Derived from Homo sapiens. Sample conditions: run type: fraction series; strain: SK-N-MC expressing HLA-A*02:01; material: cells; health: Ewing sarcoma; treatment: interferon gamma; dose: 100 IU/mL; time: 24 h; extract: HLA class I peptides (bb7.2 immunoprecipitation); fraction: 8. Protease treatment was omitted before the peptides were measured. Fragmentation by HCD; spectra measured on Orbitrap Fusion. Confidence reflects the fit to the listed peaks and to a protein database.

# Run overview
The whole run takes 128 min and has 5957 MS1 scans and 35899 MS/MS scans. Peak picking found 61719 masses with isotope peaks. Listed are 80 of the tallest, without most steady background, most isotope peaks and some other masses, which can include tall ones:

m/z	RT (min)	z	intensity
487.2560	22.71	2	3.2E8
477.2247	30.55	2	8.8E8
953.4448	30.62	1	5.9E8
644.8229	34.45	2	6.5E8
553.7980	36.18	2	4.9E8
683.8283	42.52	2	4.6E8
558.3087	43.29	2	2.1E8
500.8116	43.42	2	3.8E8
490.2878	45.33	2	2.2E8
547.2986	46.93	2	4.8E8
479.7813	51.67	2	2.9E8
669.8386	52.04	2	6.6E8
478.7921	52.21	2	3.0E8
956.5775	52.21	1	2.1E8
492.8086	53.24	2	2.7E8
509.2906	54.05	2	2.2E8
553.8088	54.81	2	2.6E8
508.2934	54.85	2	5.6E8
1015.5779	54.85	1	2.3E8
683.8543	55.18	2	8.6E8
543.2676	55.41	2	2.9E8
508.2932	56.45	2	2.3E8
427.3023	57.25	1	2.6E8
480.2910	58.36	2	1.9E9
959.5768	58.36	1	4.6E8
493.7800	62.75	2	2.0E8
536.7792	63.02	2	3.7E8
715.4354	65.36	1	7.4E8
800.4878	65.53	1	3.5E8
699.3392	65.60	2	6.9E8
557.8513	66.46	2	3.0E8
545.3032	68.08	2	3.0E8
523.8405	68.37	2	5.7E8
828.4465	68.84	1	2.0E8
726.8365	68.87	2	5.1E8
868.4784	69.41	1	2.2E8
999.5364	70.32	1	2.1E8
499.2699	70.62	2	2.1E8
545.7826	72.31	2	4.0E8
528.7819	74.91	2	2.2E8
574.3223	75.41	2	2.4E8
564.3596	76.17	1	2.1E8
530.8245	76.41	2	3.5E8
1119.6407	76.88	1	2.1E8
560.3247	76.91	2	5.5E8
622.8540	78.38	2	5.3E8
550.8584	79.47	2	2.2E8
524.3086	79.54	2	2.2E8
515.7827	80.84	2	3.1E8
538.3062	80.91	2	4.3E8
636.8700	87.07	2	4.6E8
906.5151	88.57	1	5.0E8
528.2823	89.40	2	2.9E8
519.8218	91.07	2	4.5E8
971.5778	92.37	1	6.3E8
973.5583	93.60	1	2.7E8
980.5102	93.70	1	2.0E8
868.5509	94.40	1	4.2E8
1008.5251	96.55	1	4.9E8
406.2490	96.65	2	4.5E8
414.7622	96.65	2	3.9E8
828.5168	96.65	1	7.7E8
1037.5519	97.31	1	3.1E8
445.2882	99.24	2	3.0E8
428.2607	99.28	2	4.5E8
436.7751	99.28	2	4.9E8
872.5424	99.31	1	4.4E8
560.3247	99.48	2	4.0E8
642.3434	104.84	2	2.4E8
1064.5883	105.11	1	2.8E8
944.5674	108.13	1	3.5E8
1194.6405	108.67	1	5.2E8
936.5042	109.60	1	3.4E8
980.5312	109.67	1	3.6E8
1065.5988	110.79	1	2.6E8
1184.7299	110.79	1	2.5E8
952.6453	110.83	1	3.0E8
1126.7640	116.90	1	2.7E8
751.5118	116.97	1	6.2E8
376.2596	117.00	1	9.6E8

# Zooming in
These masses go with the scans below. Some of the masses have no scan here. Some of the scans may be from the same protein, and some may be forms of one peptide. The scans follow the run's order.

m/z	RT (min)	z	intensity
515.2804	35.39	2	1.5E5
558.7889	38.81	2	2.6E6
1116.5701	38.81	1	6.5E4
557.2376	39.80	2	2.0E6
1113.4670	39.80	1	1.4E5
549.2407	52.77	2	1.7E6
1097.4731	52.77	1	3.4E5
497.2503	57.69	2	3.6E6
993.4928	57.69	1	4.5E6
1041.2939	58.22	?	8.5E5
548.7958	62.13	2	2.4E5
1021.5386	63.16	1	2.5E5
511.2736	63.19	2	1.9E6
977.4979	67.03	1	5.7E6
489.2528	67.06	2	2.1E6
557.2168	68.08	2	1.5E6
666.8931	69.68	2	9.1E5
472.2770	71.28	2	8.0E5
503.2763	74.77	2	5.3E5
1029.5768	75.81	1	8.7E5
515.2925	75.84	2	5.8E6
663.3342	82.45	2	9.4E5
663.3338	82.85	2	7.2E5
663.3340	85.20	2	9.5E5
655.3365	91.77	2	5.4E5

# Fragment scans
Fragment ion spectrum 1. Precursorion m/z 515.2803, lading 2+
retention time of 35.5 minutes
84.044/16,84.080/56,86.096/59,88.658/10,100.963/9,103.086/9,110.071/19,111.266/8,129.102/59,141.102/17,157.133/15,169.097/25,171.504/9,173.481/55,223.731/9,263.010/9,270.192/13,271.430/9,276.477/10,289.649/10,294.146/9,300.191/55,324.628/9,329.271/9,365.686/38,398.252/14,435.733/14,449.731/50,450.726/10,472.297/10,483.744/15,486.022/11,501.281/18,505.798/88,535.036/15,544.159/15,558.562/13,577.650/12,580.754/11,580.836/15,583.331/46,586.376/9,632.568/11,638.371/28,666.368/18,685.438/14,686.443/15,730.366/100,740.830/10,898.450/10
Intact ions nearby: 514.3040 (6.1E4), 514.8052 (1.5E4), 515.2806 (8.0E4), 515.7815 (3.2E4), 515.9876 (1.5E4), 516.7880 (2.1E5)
Hits:
1) RLQGQM[Oxidation]PAL (confidence 0.85)
From: Probable ATP-dependent RNA helicase DDX28 (DDX28, Q9NUL7)
What each peak is:
730.366: b6
86.096: immonium L/I
300.191: y3
449.731: b8^2
583.331: b5
365.686: b6^2
666.368: b6-CH4SO
84.044: immonium Q-NH3
398.252: b3
270.192: b2
898.450: b8

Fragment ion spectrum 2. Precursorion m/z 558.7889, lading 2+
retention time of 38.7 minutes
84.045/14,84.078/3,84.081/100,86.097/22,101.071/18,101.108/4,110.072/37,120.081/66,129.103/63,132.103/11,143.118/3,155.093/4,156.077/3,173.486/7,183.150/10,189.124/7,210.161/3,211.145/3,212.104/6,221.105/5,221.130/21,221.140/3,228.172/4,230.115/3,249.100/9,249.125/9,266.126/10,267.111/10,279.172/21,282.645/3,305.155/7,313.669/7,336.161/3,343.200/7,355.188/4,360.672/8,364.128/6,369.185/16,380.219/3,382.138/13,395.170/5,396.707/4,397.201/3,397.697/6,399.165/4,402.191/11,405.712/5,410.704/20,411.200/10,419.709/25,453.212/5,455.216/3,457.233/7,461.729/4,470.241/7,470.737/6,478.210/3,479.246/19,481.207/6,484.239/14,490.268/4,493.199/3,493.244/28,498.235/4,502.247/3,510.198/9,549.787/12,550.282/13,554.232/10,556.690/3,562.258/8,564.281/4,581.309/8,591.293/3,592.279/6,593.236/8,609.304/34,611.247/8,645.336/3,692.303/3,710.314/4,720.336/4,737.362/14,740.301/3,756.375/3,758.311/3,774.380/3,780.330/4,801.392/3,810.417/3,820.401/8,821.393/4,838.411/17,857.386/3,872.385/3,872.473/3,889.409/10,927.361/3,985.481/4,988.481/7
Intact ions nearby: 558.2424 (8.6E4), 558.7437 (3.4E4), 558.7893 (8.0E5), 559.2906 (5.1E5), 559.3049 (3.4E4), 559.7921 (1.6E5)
Hits:
1) KVDEHQTFL (confidence 0.99)
From: FAST kinase domain-containing protein 3, mitochondrial (FASTKD3, Q14CZ7)
What each peak is:
84.081: immonium K-NH3
120.081: immonium F
110.072: immonium H
609.304: b5
493.244: b8^2
419.709: b7^2
86.097: immonium L/I
279.172: y2
221.130: internal TF-CO
410.704: b7-H2O^2
101.071: immonium Q
838.411: b7
369.185: b6^2
737.362: b6
484.239: b8-H2O^2
84.045: immonium E-H2O
382.138: internal DEH
550.282: p-NH3^2
549.787: p-H2O^2
132.103: y1
266.126: internal HQ
411.200: b7-NH3^2
267.111: internal EH
889.409: y7
249.100: internal EH-H2O
249.125: internal TF
510.198: internal DEHQ
820.401: b7-H2O
581.309: a5
360.672: b6-NH3^2
988.481: y8
305.155: b5^2
343.200: b3
364.128: internal DEH-H2O
592.279: b5-NH3
481.207: internal VDEH
212.104: internal QT-H2O
395.170: internal EHQ
720.336: b6-NH3
101.108: a1
228.172: b2
985.481: b8
490.268: y4-H2O
210.161: b2-H2O
230.115: internal QT
774.380: y6
872.385: y7-NH3
591.293: b5-H2O
810.417: a7
455.216: b4-NH3
380.219: y3
645.336: y5
211.145: b2-NH3
756.375: y6-H2O

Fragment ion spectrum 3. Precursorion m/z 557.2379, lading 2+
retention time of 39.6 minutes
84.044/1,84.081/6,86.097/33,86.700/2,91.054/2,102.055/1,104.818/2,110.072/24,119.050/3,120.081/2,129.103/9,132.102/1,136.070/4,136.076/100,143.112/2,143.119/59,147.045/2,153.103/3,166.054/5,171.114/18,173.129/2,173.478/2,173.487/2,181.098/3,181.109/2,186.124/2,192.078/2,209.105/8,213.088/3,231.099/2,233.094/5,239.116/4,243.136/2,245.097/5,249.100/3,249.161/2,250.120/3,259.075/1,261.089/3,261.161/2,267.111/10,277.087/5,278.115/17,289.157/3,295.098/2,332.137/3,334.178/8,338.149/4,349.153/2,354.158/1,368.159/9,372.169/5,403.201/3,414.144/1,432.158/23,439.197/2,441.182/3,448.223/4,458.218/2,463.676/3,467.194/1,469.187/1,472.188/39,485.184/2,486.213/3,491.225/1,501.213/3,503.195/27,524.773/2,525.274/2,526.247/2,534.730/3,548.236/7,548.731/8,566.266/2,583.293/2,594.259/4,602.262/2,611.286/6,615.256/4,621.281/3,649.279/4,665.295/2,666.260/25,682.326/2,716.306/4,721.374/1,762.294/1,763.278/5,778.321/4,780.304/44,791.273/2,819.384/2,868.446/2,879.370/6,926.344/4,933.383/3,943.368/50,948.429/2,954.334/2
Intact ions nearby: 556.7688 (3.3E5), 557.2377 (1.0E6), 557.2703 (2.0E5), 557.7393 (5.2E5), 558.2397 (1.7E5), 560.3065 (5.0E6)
Hits:
1) GLYNYAHEM[Oxidation] (confidence 0.99)
From: Nck-associated protein 1 (NCKAP1, Q9Y2A7)
What each peak is:
136.076: immonium Y
143.119: a2
943.368: y7
780.304: y6
472.188: y7^2
86.097: immonium L/I
503.195: y4
666.260: y5
110.072: immonium H
432.158: y3
171.114: b2
278.115: internal YN
267.111: internal HE
368.159: y3-CH4SO
548.731: p-NH3^2
334.178: b3
209.105: internal AH
548.236: p-H2O^2
611.286: b5
879.370: y7-CH4SO
277.087: y2-H2O
372.169: internal YAH
763.278: y6-NH3
166.054: y1
926.344: y7-NH3
338.149: internal AHE
594.259: b5-NH3
448.223: b4
239.116: internal HE-CO
716.306: y6-CH4SO
153.103: b2-H2O
250.120: internal YN-CO
463.676: y7-NH3^2
441.182: internal YNY
486.213: internal NYAH
501.213: internal YAHE
249.100: internal HE-H2O
181.109: internal AH-CO
602.262: y5-CH4SO
295.098: y2
439.197: y4-CH4SO
349.153: internal NYA
682.326: b6
948.429: b8
231.099: y2-CH4SO
665.295: b6-NH3
583.293: a5
819.384: b7
485.184: y4-H2O
102.055: immonium E
414.144: y3-H2O
762.294: y6-H2O
84.044: immonium E-H2O

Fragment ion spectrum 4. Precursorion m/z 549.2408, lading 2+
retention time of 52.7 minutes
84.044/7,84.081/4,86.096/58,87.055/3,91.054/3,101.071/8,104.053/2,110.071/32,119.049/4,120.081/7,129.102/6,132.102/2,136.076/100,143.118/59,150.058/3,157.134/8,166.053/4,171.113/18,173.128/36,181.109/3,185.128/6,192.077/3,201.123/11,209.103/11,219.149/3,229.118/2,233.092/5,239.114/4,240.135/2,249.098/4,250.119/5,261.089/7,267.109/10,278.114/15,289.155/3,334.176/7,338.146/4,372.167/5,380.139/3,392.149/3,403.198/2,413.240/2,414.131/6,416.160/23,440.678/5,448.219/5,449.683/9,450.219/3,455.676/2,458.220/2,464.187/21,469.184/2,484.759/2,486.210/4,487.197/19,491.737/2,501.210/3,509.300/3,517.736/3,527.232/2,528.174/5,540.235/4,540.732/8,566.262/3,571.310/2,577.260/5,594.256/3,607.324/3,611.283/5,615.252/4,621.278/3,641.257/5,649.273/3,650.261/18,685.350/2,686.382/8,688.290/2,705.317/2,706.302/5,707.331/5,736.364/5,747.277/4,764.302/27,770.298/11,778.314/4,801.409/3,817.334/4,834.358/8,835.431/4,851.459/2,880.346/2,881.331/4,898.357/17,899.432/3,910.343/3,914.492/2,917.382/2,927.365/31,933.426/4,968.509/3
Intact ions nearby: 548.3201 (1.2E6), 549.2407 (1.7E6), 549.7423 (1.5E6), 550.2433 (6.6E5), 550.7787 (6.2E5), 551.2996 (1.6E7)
Against scan 3, the neutral mass is about 15.99 Da lighter. Shared peaks include that scan's b2, b3, b4 and b5. Moved by the same mass: that scan's y1 to 150.058, y3 to 416.160, y4 to 487.197, y5 to 650.261, y6 to 764.302.
Hits:
1) GLYNYAHEM (confidence 0.99)
From: Nck-associated protein 1 (NCKAP1, Q9Y2A7)
What each peak is:
136.076: immonium Y
143.118: a2
86.096: immonium L/I
110.071: immonium H
927.365: y7
764.302: y6
416.160: y3
464.187: y7^2
487.197: y4
171.113: b2
650.261: y5
278.114: internal YN
209.103: internal AH
267.109: internal HE
334.176: b3
84.044: immonium E-H2O
261.089: y2-H2O
448.219: b4
372.167: internal YAH
611.283: b5
250.119: internal YN-CO
338.146: internal AHE
486.210: internal NYAH
239.114: internal HE-CO
747.277: y6-NH3
540.235: p-H2O^2
249.098: internal HE-H2O
910.343: y7-NH3
87.055: immonium N
181.109: internal AH-CO
501.210: internal YAHE
594.256: b5-NH3
150.058: y1
469.184: y4-H2O
104.053: immonium M
455.676: y7-NH3^2

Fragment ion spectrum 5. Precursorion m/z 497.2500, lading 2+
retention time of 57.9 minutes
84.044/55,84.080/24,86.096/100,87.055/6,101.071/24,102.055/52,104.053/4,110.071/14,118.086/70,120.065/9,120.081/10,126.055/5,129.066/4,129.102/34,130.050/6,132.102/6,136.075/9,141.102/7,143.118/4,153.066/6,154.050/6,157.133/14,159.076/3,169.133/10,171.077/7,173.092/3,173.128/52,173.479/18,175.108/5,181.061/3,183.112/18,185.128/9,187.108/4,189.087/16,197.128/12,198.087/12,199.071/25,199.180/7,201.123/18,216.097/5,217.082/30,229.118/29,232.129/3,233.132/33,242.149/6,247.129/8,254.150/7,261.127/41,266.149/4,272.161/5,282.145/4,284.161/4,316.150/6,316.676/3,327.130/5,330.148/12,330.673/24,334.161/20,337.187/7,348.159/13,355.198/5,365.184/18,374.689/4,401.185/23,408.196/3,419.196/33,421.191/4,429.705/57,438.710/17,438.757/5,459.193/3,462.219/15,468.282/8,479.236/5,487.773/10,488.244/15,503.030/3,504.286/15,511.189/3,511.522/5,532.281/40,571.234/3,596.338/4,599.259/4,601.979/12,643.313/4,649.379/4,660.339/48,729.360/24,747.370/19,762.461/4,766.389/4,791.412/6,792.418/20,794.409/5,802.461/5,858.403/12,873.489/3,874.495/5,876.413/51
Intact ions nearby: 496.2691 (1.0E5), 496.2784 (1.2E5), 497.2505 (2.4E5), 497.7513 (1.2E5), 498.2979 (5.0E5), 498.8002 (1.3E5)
Hits:
1) M[Oxidation]LSAIQSEV (confidence 0.99)
From: Ubiquitin carboxyl-terminal hydrolase isozyme L5 (UCHL5, Q9Y5K5)
What each peak is:
86.096: immonium L/I
118.086: y1
84.044: immonium E-H2O
173.128: internal LS-CO
102.055: immonium E
876.413: b8
660.339: b6
261.127: b2
532.281: b5
233.132: a2
419.196: b4
217.082: internal SE
229.118: y2-H2O
199.071: internal SE-H2O
729.360: b7-H2O
101.071: immonium Q
401.185: b4-H2O
334.161: y3
747.370: b7
201.123: internal LS
183.112: internal LS-H2O
189.087: internal SE-CO
462.219: y4
504.286: a5
488.244: p-H2O^2
157.133: internal AI-CO
348.159: b3
198.087: internal QS-H2O
858.403: b8-H2O
330.148: b3-H2O
197.128: b2-CH4SO
185.128: internal AI
247.129: y2
468.282: b5-CH4SO
254.150: internal LSA-H2O
242.149: internal IQ
316.150: y3-H2O
216.097: internal QS
355.198: b4-CH4SO
272.161: internal LSA
596.338: b6-CH4SO
104.053: immonium M
284.161: b3-CH4SO
643.313: b6-NH3
159.076: internal SA

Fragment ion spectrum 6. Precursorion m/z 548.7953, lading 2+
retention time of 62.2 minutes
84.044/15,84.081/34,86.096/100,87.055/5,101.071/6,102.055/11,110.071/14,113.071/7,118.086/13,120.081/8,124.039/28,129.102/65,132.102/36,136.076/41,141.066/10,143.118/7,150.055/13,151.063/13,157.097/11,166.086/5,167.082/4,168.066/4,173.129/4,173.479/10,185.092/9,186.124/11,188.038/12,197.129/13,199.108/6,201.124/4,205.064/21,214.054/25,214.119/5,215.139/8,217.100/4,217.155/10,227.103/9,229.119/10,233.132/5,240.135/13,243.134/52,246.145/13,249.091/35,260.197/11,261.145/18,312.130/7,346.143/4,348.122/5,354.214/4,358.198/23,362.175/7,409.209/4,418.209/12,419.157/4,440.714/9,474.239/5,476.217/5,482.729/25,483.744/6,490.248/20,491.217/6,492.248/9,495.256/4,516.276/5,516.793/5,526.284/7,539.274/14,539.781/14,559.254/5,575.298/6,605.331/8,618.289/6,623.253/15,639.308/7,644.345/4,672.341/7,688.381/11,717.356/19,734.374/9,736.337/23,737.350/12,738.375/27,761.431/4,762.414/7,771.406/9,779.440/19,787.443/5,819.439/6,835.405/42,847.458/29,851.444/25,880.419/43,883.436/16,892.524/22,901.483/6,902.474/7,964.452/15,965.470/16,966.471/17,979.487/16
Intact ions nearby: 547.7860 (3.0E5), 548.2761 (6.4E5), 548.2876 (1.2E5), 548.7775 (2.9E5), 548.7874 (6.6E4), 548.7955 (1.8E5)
Hits:
1) GM[Oxidation]LTRLYNI (confidence 0.99)
From: Nck-associated protein 1 (NCKAP1, Q9Y2A7)
What each peak is:
86.096: immonium L/I
136.076: immonium Y
132.102: y1
851.444: b7
892.524: y7
205.064: b2
779.440: y6
246.145: y2
688.381: b6
141.066: b2-CH4SO
229.119: y2-NH3
762.414: y6-NH3
575.298: b5
901.483: b8-CH4SO
474.239: b8-H2O^2
516.793: p-CH4SO^2
787.443: b7-CH4SO
87.055: immonium N
761.431: y6-H2O
409.209: y3
Likely interfering peptide: TM[Oxidation]IEICEKL, 2+, precursor 548.28. Ions: b2 249.091, y2 260.197, b3 362.175, b4 491.217, y4 492.248, y5 605.331, y6 734.374, y7 847.458, b8 964.452

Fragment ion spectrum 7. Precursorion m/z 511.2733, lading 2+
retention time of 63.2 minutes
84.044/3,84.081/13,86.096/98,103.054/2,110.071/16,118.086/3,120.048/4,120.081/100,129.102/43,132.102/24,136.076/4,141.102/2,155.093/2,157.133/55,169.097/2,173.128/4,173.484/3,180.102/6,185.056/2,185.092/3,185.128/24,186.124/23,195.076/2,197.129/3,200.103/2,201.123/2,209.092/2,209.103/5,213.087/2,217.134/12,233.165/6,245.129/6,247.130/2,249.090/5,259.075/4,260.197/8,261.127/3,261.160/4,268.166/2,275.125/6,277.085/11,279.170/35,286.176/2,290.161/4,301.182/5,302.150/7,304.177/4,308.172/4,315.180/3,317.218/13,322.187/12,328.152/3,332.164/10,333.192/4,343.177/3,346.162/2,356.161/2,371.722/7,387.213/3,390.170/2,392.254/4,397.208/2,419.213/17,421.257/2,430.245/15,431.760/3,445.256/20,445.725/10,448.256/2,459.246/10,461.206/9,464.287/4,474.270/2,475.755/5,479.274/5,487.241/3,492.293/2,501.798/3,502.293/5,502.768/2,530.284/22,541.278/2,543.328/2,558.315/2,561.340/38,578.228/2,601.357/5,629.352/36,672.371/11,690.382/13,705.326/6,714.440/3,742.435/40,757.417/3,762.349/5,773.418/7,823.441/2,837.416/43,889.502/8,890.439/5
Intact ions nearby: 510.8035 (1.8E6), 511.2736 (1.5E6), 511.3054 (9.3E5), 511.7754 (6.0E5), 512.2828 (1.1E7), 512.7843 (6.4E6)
Hits:
1) ALM[Oxidation]EPFGKL (confidence 0.99)
From: FAST kinase domain-containing protein 3, mitochondrial (FASTKD3, Q14CZ7)
What each peak is:
120.081: immonium F
86.096: immonium L/I
157.133: a2
837.416: y7
561.340: y5
132.102: y1
185.128: b2
186.124: internal GK
419.213: y7^2
430.245: internal PFGK
690.382: y6
317.218: y3
84.081: immonium K-NH3
217.134: internal PF-CO
277.085: internal M[Oxidation]E
672.371: y6-H2O
332.164: b3
445.725: b8^2
461.206: b4
260.197: y2
773.418: y7-CH4SO
302.150: internal PFG
245.129: internal PF
705.326: b6
475.755: y8^2
249.090: internal M[Oxidation]E-CO
762.349: b7
479.274: p-CH4SO^2
890.439: b8
464.287: y4
259.075: internal M[Oxidation]E-H2O
333.192: internal FGK
387.213: y7-CH4SO^2
84.044: immonium E-H2O
261.127: internal LM[Oxidation]
268.166: b3-CH4SO
397.208: b4-CH4SO
390.170: internal LM[Oxidation]E

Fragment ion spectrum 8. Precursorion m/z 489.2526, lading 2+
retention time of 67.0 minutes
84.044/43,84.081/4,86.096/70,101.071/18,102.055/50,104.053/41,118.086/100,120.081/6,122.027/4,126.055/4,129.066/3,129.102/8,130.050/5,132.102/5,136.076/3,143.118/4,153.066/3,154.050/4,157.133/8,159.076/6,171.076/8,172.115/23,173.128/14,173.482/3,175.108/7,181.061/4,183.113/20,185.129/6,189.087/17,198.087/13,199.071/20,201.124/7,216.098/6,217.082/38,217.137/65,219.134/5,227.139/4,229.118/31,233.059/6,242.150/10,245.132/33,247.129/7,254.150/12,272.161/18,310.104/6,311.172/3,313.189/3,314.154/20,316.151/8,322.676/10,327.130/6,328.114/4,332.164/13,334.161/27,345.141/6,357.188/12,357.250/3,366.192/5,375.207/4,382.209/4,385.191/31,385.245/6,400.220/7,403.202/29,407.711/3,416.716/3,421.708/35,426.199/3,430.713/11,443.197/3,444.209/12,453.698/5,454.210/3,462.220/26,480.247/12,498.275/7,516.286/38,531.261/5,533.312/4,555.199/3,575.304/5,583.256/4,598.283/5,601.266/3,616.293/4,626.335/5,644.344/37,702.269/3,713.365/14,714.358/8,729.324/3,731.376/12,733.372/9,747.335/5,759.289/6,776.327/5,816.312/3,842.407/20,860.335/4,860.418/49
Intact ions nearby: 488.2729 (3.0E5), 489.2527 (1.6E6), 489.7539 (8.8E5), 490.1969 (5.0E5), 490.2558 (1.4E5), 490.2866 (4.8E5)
Against scan 5, the neutral mass is about 15.99 Da lighter. Recurring here: scan 5's y1, y2, y3 and y4. Moved by the same mass: scan 5's b2 to 245.132, b3 to 332.164, b4 to 403.202, b5 to 516.286, b6 to 644.344.
Hits:
1) MLSAIQSEV (confidence 0.99)
From: Ubiquitin carboxyl-terminal hydrolase isozyme L5 (UCHL5, Q9Y5K5)
What each peak is:
118.086: y1
86.096: immonium L/I
217.137: a2
102.055: immonium E
860.418: b8
84.044: immonium E-H2O
104.053: immonium M
217.082: internal SE
516.286: b5
644.344: b6
245.132: b2
229.118: y2-H2O
385.191: b4-H2O
403.202: b4
334.161: y3
462.220: y4
842.407: b8-H2O
314.154: b3-H2O
199.071: internal SE-H2O
183.113: internal LS-H2O
101.071: immonium Q
272.161: internal LSA
189.087: internal SE-CO
173.128: internal LS-CO
713.365: b7-H2O
332.164: b3
198.087: internal QS-H2O
254.150: internal LSA-H2O
731.376: b7
480.247: p-H2O^2
444.209: y4-H2O
242.150: internal IQ
733.372: y7
316.151: y3-H2O
157.133: internal AI-CO
201.124: internal LS
498.275: b5-H2O
400.220: internal SAIQ
247.129: y2
185.129: internal AI
327.130: internal QSE-H2O
345.141: internal QSE
385.245: internal LSAI
216.098: internal QS
159.076: internal SA
575.304: y5
626.335: b6-H2O
375.207: a4
313.189: internal AIQ

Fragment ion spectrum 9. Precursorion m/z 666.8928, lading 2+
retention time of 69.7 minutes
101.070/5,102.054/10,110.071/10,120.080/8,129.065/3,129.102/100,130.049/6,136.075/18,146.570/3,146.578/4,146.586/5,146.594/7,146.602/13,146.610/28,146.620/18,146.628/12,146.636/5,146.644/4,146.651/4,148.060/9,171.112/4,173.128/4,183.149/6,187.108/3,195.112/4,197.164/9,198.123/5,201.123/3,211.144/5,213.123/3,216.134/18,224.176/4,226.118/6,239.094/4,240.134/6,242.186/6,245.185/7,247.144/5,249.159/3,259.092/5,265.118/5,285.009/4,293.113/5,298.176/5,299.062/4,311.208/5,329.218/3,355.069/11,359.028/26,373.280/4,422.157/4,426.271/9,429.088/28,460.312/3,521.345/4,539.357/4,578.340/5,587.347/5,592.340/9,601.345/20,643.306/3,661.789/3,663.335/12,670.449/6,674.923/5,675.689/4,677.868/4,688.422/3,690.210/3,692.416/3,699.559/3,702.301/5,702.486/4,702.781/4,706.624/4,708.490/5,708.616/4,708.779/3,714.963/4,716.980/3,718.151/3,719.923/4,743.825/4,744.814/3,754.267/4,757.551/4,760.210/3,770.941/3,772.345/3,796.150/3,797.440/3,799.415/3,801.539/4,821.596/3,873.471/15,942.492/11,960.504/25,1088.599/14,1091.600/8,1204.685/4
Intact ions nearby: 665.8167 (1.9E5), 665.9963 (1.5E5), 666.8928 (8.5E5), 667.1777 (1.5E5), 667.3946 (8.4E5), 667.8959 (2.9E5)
Hits:
1) KLYEEPLSKLI (confidence 0.99)
From: Serine/threonine-protein kinase ATR (ATR, Q13535)
What each peak is:
960.504: b8
601.345: b10^2
136.075: immonium Y
873.471: b7
1088.599: b9
663.335: b5
942.492: b8-H2O
102.054: immonium E
592.340: b10-H2O^2
426.271: internal PLSK
1091.600: y9
245.185: y2
670.449: y6
242.186: b2
298.176: internal PLS
311.208: internal LSK-H2O
224.176: b2-H2O
373.280: y3
422.157: internal YEE
539.357: internal PLSKL
1204.685: y10
329.218: internal LSK
460.312: y4

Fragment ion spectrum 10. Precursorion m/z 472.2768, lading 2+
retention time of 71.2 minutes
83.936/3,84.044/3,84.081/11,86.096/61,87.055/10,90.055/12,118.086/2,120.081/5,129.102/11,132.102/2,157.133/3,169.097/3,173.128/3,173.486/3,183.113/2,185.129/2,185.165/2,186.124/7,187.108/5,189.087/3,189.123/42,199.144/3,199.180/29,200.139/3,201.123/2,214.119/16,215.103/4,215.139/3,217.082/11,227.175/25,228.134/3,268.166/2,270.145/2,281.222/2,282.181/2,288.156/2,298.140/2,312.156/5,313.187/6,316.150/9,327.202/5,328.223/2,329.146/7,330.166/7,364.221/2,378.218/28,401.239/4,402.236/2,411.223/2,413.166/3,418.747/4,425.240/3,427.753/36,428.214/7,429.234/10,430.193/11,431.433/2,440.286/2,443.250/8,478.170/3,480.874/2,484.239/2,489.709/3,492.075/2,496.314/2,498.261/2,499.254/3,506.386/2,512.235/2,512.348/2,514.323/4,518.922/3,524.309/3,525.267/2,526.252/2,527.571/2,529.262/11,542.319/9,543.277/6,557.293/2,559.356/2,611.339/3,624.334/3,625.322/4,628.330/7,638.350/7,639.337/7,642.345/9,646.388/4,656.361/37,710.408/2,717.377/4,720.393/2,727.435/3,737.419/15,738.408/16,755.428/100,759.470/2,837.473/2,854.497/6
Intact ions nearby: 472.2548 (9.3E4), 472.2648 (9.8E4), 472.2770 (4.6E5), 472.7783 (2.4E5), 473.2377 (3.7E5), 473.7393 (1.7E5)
Hits:
1) ILTDVNVVA (confidence 0.99)
From: Serine/threonine-protein kinase ATR (ATR, Q13535)
What each peak is:
755.428: b7
86.096: immonium L/I
189.123: y2
656.361: b6
199.180: a2
227.175: b2
738.408: b7-NH3
214.119: internal VN
737.419: b7-H2O
90.055: y1
430.193: internal TDVN
217.082: internal TD
429.234: internal LTDV
87.055: immonium N
542.319: b5
316.150: internal TDV
443.250: b4
638.350: b6-H2O
329.146: internal DVN
639.337: b6-NH3
428.214: internal DVNV
186.124: internal VN-CO
330.166: internal LTD
313.187: internal VNV
854.497: b8
312.156: internal LTD-H2O
187.108: internal DV-CO
215.103: internal DV
514.323: a5
717.377: y7
524.309: b5-H2O
727.435: a7
215.139: internal LT
199.144: internal VV
189.087: internal TD-CO
425.240: b4-H2O
328.223: b3
298.140: internal TDV-H2O
402.236: y4
837.473: b8-NH3

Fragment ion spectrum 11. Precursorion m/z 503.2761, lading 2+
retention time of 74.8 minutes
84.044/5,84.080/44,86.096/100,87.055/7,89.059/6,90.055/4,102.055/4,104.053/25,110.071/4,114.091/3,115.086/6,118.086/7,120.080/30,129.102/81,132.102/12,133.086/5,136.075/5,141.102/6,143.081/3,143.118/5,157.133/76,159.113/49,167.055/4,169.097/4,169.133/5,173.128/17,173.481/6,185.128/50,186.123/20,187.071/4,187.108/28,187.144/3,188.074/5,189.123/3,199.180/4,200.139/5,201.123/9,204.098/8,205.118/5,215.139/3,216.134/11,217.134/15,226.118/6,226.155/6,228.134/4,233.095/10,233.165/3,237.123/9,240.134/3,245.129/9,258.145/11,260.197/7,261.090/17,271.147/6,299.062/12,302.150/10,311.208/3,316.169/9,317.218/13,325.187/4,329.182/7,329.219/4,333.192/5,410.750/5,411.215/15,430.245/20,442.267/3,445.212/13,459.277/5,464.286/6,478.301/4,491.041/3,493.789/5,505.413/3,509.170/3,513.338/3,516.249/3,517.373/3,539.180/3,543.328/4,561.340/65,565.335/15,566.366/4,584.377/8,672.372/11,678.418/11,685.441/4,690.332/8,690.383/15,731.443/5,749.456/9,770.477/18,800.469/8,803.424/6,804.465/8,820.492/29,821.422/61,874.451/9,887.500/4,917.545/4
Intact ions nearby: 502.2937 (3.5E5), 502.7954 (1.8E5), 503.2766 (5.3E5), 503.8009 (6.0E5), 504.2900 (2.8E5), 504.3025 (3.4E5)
Relative to scan 7, this peptide measures about 15.99 Da lighter. The peaks in common include that scan's b2, y1, y2, y3, y4, y5 and y6. Moved by the same mass, divided by the ion's charge: scan 7's b3 to 316.169, b4 to 445.212, b8 to 874.451, y7 to 821.422, y7^2 to 411.215.
Hits:
1) ALMEPFGKL (confidence 0.99)
From: FAST kinase domain-containing protein 3, mitochondrial (FASTKD3, Q14CZ7)
What each peak is:
86.096: immonium L/I
157.133: a2
561.340: y5
821.422: y7
185.128: b2
84.080: immonium K-NH3
120.080: immonium F
104.053: immonium M
430.245: internal PFGK
186.123: internal GK
261.090: internal ME
217.134: internal PF-CO
411.215: y7^2
690.383: y6
445.212: b4
317.218: y3
132.102: y1
672.372: y6-H2O
302.150: internal PFG
233.095: internal ME-CO
316.169: b3
245.129: internal PF
874.451: b8
260.197: y2
464.286: y4
333.192: internal FGK
84.044: immonium E-H2O
102.055: immonium E
114.091: y1-H2O
Likely interfering peptide: SVAALSKIFA, 2+, precursor 503.80. Ions: y1 90.055, b2 187.108, y2 237.123, b3 258.145, b4 329.182, b5 442.267, y4 478.301, y5 565.335, y6 678.418, y7 749.456, b8 770.477, y8 820.492, b9 917.545

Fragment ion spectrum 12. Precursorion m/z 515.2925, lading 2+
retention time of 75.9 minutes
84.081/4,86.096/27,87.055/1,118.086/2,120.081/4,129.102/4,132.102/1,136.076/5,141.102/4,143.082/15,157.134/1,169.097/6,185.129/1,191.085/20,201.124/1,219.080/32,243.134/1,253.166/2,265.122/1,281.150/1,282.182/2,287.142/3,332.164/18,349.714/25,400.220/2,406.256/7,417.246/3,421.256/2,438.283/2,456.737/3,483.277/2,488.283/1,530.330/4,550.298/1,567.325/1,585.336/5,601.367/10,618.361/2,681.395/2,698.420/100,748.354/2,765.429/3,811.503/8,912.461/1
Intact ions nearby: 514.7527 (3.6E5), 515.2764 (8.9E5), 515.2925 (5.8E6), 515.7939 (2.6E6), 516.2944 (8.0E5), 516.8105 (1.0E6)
Hits:
1) SMIPALREL (confidence 0.99)
From: Serine/threonine-protein kinase ATR (ATR, Q13535)
What each peak is:
698.420: y6
219.080: b2
86.096: immonium L/I
349.714: y6^2
191.085: a2
332.164: b3
601.367: y5
811.503: y7
406.256: y7^2
169.097: internal PA
530.330: y4
141.102: internal PA-CO
417.246: y3
400.220: y3-NH3
438.283: internal PALR
681.395: y6-NH3
282.182: internal IPA
567.325: internal PALRE
185.129: internal AL
243.134: y2-H2O
157.134: internal AL-CO
132.102: y1

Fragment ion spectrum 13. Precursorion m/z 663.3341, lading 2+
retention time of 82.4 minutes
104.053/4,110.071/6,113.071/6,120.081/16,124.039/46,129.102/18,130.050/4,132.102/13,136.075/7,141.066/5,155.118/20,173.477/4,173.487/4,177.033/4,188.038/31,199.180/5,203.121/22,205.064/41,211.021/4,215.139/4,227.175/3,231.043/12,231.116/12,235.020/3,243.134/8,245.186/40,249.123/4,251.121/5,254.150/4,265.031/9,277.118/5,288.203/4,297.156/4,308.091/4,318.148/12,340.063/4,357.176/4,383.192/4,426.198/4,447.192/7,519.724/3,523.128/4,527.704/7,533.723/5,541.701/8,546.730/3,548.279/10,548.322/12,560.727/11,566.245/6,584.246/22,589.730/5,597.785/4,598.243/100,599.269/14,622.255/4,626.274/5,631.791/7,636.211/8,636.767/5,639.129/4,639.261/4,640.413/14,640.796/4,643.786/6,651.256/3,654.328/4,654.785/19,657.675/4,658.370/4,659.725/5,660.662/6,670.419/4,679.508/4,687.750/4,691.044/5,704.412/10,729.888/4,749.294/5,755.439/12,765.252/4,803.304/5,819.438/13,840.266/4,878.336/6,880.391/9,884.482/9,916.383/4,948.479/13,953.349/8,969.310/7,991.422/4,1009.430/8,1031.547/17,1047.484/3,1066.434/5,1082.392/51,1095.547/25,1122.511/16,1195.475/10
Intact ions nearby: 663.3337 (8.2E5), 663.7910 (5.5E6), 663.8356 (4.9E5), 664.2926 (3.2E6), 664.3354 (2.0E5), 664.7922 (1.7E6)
Hits:
1) VMFEDGVLM[Oxidation]RL (confidence 0.99)
From: Serine/threonine-protein kinase ATR (ATR, Q13535)
What each peak is:
1095.547: y9
203.121: a2
1031.547: y9-CH4SO
120.081: immonium F
640.413: y6-CH4SO
819.438: y7
132.102: y1
948.479: y8
755.439: y7-CH4SO
231.116: b2
548.322: y4
548.279: y9^2
704.412: y6
884.482: y8-CH4SO
104.053: immonium M
597.785: b10^2
288.203: y2
654.328: p-H2O^2
622.255: b5

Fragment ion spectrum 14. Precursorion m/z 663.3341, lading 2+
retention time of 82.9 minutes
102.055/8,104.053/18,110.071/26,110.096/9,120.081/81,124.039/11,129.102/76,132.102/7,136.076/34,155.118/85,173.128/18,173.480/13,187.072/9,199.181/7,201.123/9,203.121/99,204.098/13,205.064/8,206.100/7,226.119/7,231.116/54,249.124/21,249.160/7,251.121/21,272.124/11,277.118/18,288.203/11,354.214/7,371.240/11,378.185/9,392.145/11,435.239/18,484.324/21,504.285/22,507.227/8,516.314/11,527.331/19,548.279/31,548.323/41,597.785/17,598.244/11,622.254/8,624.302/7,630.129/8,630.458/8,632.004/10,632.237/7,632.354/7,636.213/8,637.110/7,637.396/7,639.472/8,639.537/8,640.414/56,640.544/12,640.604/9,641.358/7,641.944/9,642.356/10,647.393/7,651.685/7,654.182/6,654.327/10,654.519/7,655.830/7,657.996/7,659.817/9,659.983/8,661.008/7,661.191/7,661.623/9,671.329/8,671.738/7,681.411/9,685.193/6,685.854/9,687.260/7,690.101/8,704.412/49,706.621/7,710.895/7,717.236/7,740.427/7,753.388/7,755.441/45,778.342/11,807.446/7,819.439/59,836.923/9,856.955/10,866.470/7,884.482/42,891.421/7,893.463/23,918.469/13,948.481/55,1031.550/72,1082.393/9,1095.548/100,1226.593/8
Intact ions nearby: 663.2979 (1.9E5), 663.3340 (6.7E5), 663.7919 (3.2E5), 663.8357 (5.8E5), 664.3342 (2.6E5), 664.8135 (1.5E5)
The same precursor as scan 13 and at about the same time. The peaks in common include scan 13's y1, y2, y4, y6, y7, y8, y9 and y9^2.
Hits:
1) VMFEDGVLM[Oxidation]RL (confidence 0.99)
From: Serine/threonine-protein kinase ATR (ATR, Q13535)
What each peak is:
1095.548: y9
203.121: a2
120.081: immonium F
1031.550: y9-CH4SO
819.439: y7
640.414: y6-CH4SO
948.481: y8
231.116: b2
704.412: y6
755.441: y7-CH4SO
884.482: y8-CH4SO
548.323: y4
548.279: y9^2
484.324: y4-CH4SO
104.053: immonium M
435.239: y3
597.785: b10^2
272.124: internal DGV
288.203: y2
392.145: internal FED
371.240: y3-CH4SO
778.342: b7
654.327: p-H2O^2
378.185: b3
507.227: b4
1226.593: y10
102.055: immonium E
622.254: b5
132.102: y1
891.421: b8
647.393: y5

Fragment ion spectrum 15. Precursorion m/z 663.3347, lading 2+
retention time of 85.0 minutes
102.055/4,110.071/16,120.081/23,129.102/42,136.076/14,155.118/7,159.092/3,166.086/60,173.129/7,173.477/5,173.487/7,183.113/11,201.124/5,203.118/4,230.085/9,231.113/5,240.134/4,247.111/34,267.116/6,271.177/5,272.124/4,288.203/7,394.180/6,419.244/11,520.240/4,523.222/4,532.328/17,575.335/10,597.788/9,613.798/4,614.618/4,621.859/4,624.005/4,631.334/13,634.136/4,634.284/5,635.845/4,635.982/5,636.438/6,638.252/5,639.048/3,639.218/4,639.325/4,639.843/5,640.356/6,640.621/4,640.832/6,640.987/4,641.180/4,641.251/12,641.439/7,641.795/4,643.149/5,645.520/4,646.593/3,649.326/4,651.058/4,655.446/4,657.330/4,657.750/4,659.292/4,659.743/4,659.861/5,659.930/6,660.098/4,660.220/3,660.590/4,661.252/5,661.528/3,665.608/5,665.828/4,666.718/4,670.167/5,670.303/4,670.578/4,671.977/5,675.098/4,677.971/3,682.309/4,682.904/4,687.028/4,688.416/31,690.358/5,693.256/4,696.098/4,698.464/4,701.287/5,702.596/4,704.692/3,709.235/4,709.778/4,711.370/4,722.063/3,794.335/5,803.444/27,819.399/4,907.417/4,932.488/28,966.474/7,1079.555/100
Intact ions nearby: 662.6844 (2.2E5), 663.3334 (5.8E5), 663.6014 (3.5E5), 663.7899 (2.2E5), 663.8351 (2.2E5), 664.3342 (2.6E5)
Hits:
1) VM[Oxidation]FEDGVLMRL (confidence 0.99)
From: Serine/threonine-protein kinase ATR (ATR, Q13535)
What each peak is:
1079.555: y9
247.111: b2
688.416: y6
932.488: y8
803.444: y7
120.081: immonium F
532.328: y4
631.334: p-CH4SO^2
183.113: b2-CH4SO
419.244: y3
597.788: b10^2
288.203: y2
394.180: b3
271.177: y2-NH3
638.252: b5
794.335: b7
613.798: y10^2
272.124: internal DGV
523.222: b4
102.055: immonium E
907.417: b8

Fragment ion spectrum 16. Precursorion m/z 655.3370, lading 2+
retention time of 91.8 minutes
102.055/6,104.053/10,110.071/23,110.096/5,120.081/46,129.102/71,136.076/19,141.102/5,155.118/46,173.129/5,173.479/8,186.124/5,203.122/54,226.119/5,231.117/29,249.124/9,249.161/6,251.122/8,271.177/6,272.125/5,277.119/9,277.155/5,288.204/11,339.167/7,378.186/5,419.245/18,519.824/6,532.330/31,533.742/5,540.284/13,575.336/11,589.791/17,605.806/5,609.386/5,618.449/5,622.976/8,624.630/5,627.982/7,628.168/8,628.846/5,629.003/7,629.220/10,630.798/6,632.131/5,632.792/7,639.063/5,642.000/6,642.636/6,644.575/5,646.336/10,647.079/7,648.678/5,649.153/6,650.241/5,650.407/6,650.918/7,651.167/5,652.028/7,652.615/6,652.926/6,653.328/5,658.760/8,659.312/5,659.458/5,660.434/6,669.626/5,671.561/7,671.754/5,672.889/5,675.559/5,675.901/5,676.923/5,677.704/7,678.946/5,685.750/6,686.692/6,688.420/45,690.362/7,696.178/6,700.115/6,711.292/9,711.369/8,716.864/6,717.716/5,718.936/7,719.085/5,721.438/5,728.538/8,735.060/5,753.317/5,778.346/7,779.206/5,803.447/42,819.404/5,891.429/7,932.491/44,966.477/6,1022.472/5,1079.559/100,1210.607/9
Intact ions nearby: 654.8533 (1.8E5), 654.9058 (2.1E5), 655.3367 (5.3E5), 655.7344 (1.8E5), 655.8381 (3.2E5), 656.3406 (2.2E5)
Relative to scan 13, the neutral mass is about 15.99 Da lighter. Recurring here: that scan's b2 and y2. Moved by the same mass, divided by the ion's charge: scan 13's b10^2 to 589.791, y4 to 532.330, y6 to 688.420, y7 to 803.447, y8 to 932.491.
Hits:
1) VMFEDGVLMRL (confidence 0.99)
From: Serine/threonine-protein kinase ATR (ATR, Q13535)
What each peak is:
1079.559: y9
203.122: a2
120.081: immonium F
688.420: y6
932.491: y8
803.447: y7
532.330: y4
231.117: b2
419.245: y3
589.791: b10^2
540.284: y9^2
288.204: y2
646.336: p-H2O^2
104.053: immonium M
277.119: internal FE
1210.607: y10
249.124: internal FE-CO
891.429: b8
778.346: b7
271.177: y2-NH3
102.055: immonium E
378.186: b3
272.125: internal DGV
1022.472: b9
605.806: y10^2

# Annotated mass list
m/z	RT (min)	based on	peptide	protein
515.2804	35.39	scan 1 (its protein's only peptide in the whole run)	RLQGQM[Oxidation]PAL	DDX28 (rests on one peptide)
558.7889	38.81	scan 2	KVDEHQTFL	FASTKD3
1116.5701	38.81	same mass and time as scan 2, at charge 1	KVDEHQTFL	FASTKD3
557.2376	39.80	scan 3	GLYNYAHEM[Oxidation]	NCKAP1
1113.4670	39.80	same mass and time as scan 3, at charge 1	GLYNYAHEM[Oxidation]	NCKAP1
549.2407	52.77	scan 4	GLYNYAHEM	NCKAP1
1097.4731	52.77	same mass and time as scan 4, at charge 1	GLYNYAHEM	NCKAP1
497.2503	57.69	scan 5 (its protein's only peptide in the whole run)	M[Oxidation]LSAIQSEV	UCHL5 (rests on one peptide)
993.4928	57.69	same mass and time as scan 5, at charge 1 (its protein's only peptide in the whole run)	M[Oxidation]LSAIQSEV	UCHL5 (rests on one peptide)
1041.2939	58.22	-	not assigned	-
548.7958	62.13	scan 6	GM[Oxidation]LTRLYNI	NCKAP1
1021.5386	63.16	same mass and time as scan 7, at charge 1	ALM[Oxidation]EPFGKL	FASTKD3
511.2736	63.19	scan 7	ALM[Oxidation]EPFGKL	FASTKD3
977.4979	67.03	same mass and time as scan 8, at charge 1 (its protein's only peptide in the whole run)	MLSAIQSEV	UCHL5 (rests on one peptide)
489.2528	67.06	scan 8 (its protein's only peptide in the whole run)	MLSAIQSEV	UCHL5 (rests on one peptide)
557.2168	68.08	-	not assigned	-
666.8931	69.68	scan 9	KLYEEPLSKLI	ATR
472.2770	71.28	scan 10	ILTDVNVVA	ATR
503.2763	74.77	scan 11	ALMEPFGKL	FASTKD3
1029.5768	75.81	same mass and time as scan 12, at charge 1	SMIPALREL	ATR
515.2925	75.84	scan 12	SMIPALREL	ATR
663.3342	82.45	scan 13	VMFEDGVLM[Oxidation]RL	ATR
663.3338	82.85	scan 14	VMFEDGVLM[Oxidation]RL	ATR
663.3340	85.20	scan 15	VM[Oxidation]FEDGVLMRL	ATR
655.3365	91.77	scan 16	VMFEDGVLMRL	ATR

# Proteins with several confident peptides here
- Scans 2, 7 and 11: 2 peptides of FAST kinase domain-containing protein 3, mitochondrial (FASTKD3, Q14CZ7). These scans cover residues 269-277 and 410-418 of its 662 residues.
- Scans 3, 4 and 6: 2 peptides of Nck-associated protein 1 (NCKAP1, Q9Y2A7). These scans cover residues 26-34 and 158-166 of its 1128 residues.
- Scans 9, 10, 12, 13, 14, 15 and 16: 4 peptides of Serine/threonine-protein kinase ATR (ATR, Q13535). These scans cover residues 10-18, 44-52, 289-299 and 327-337 of its 2644 residues.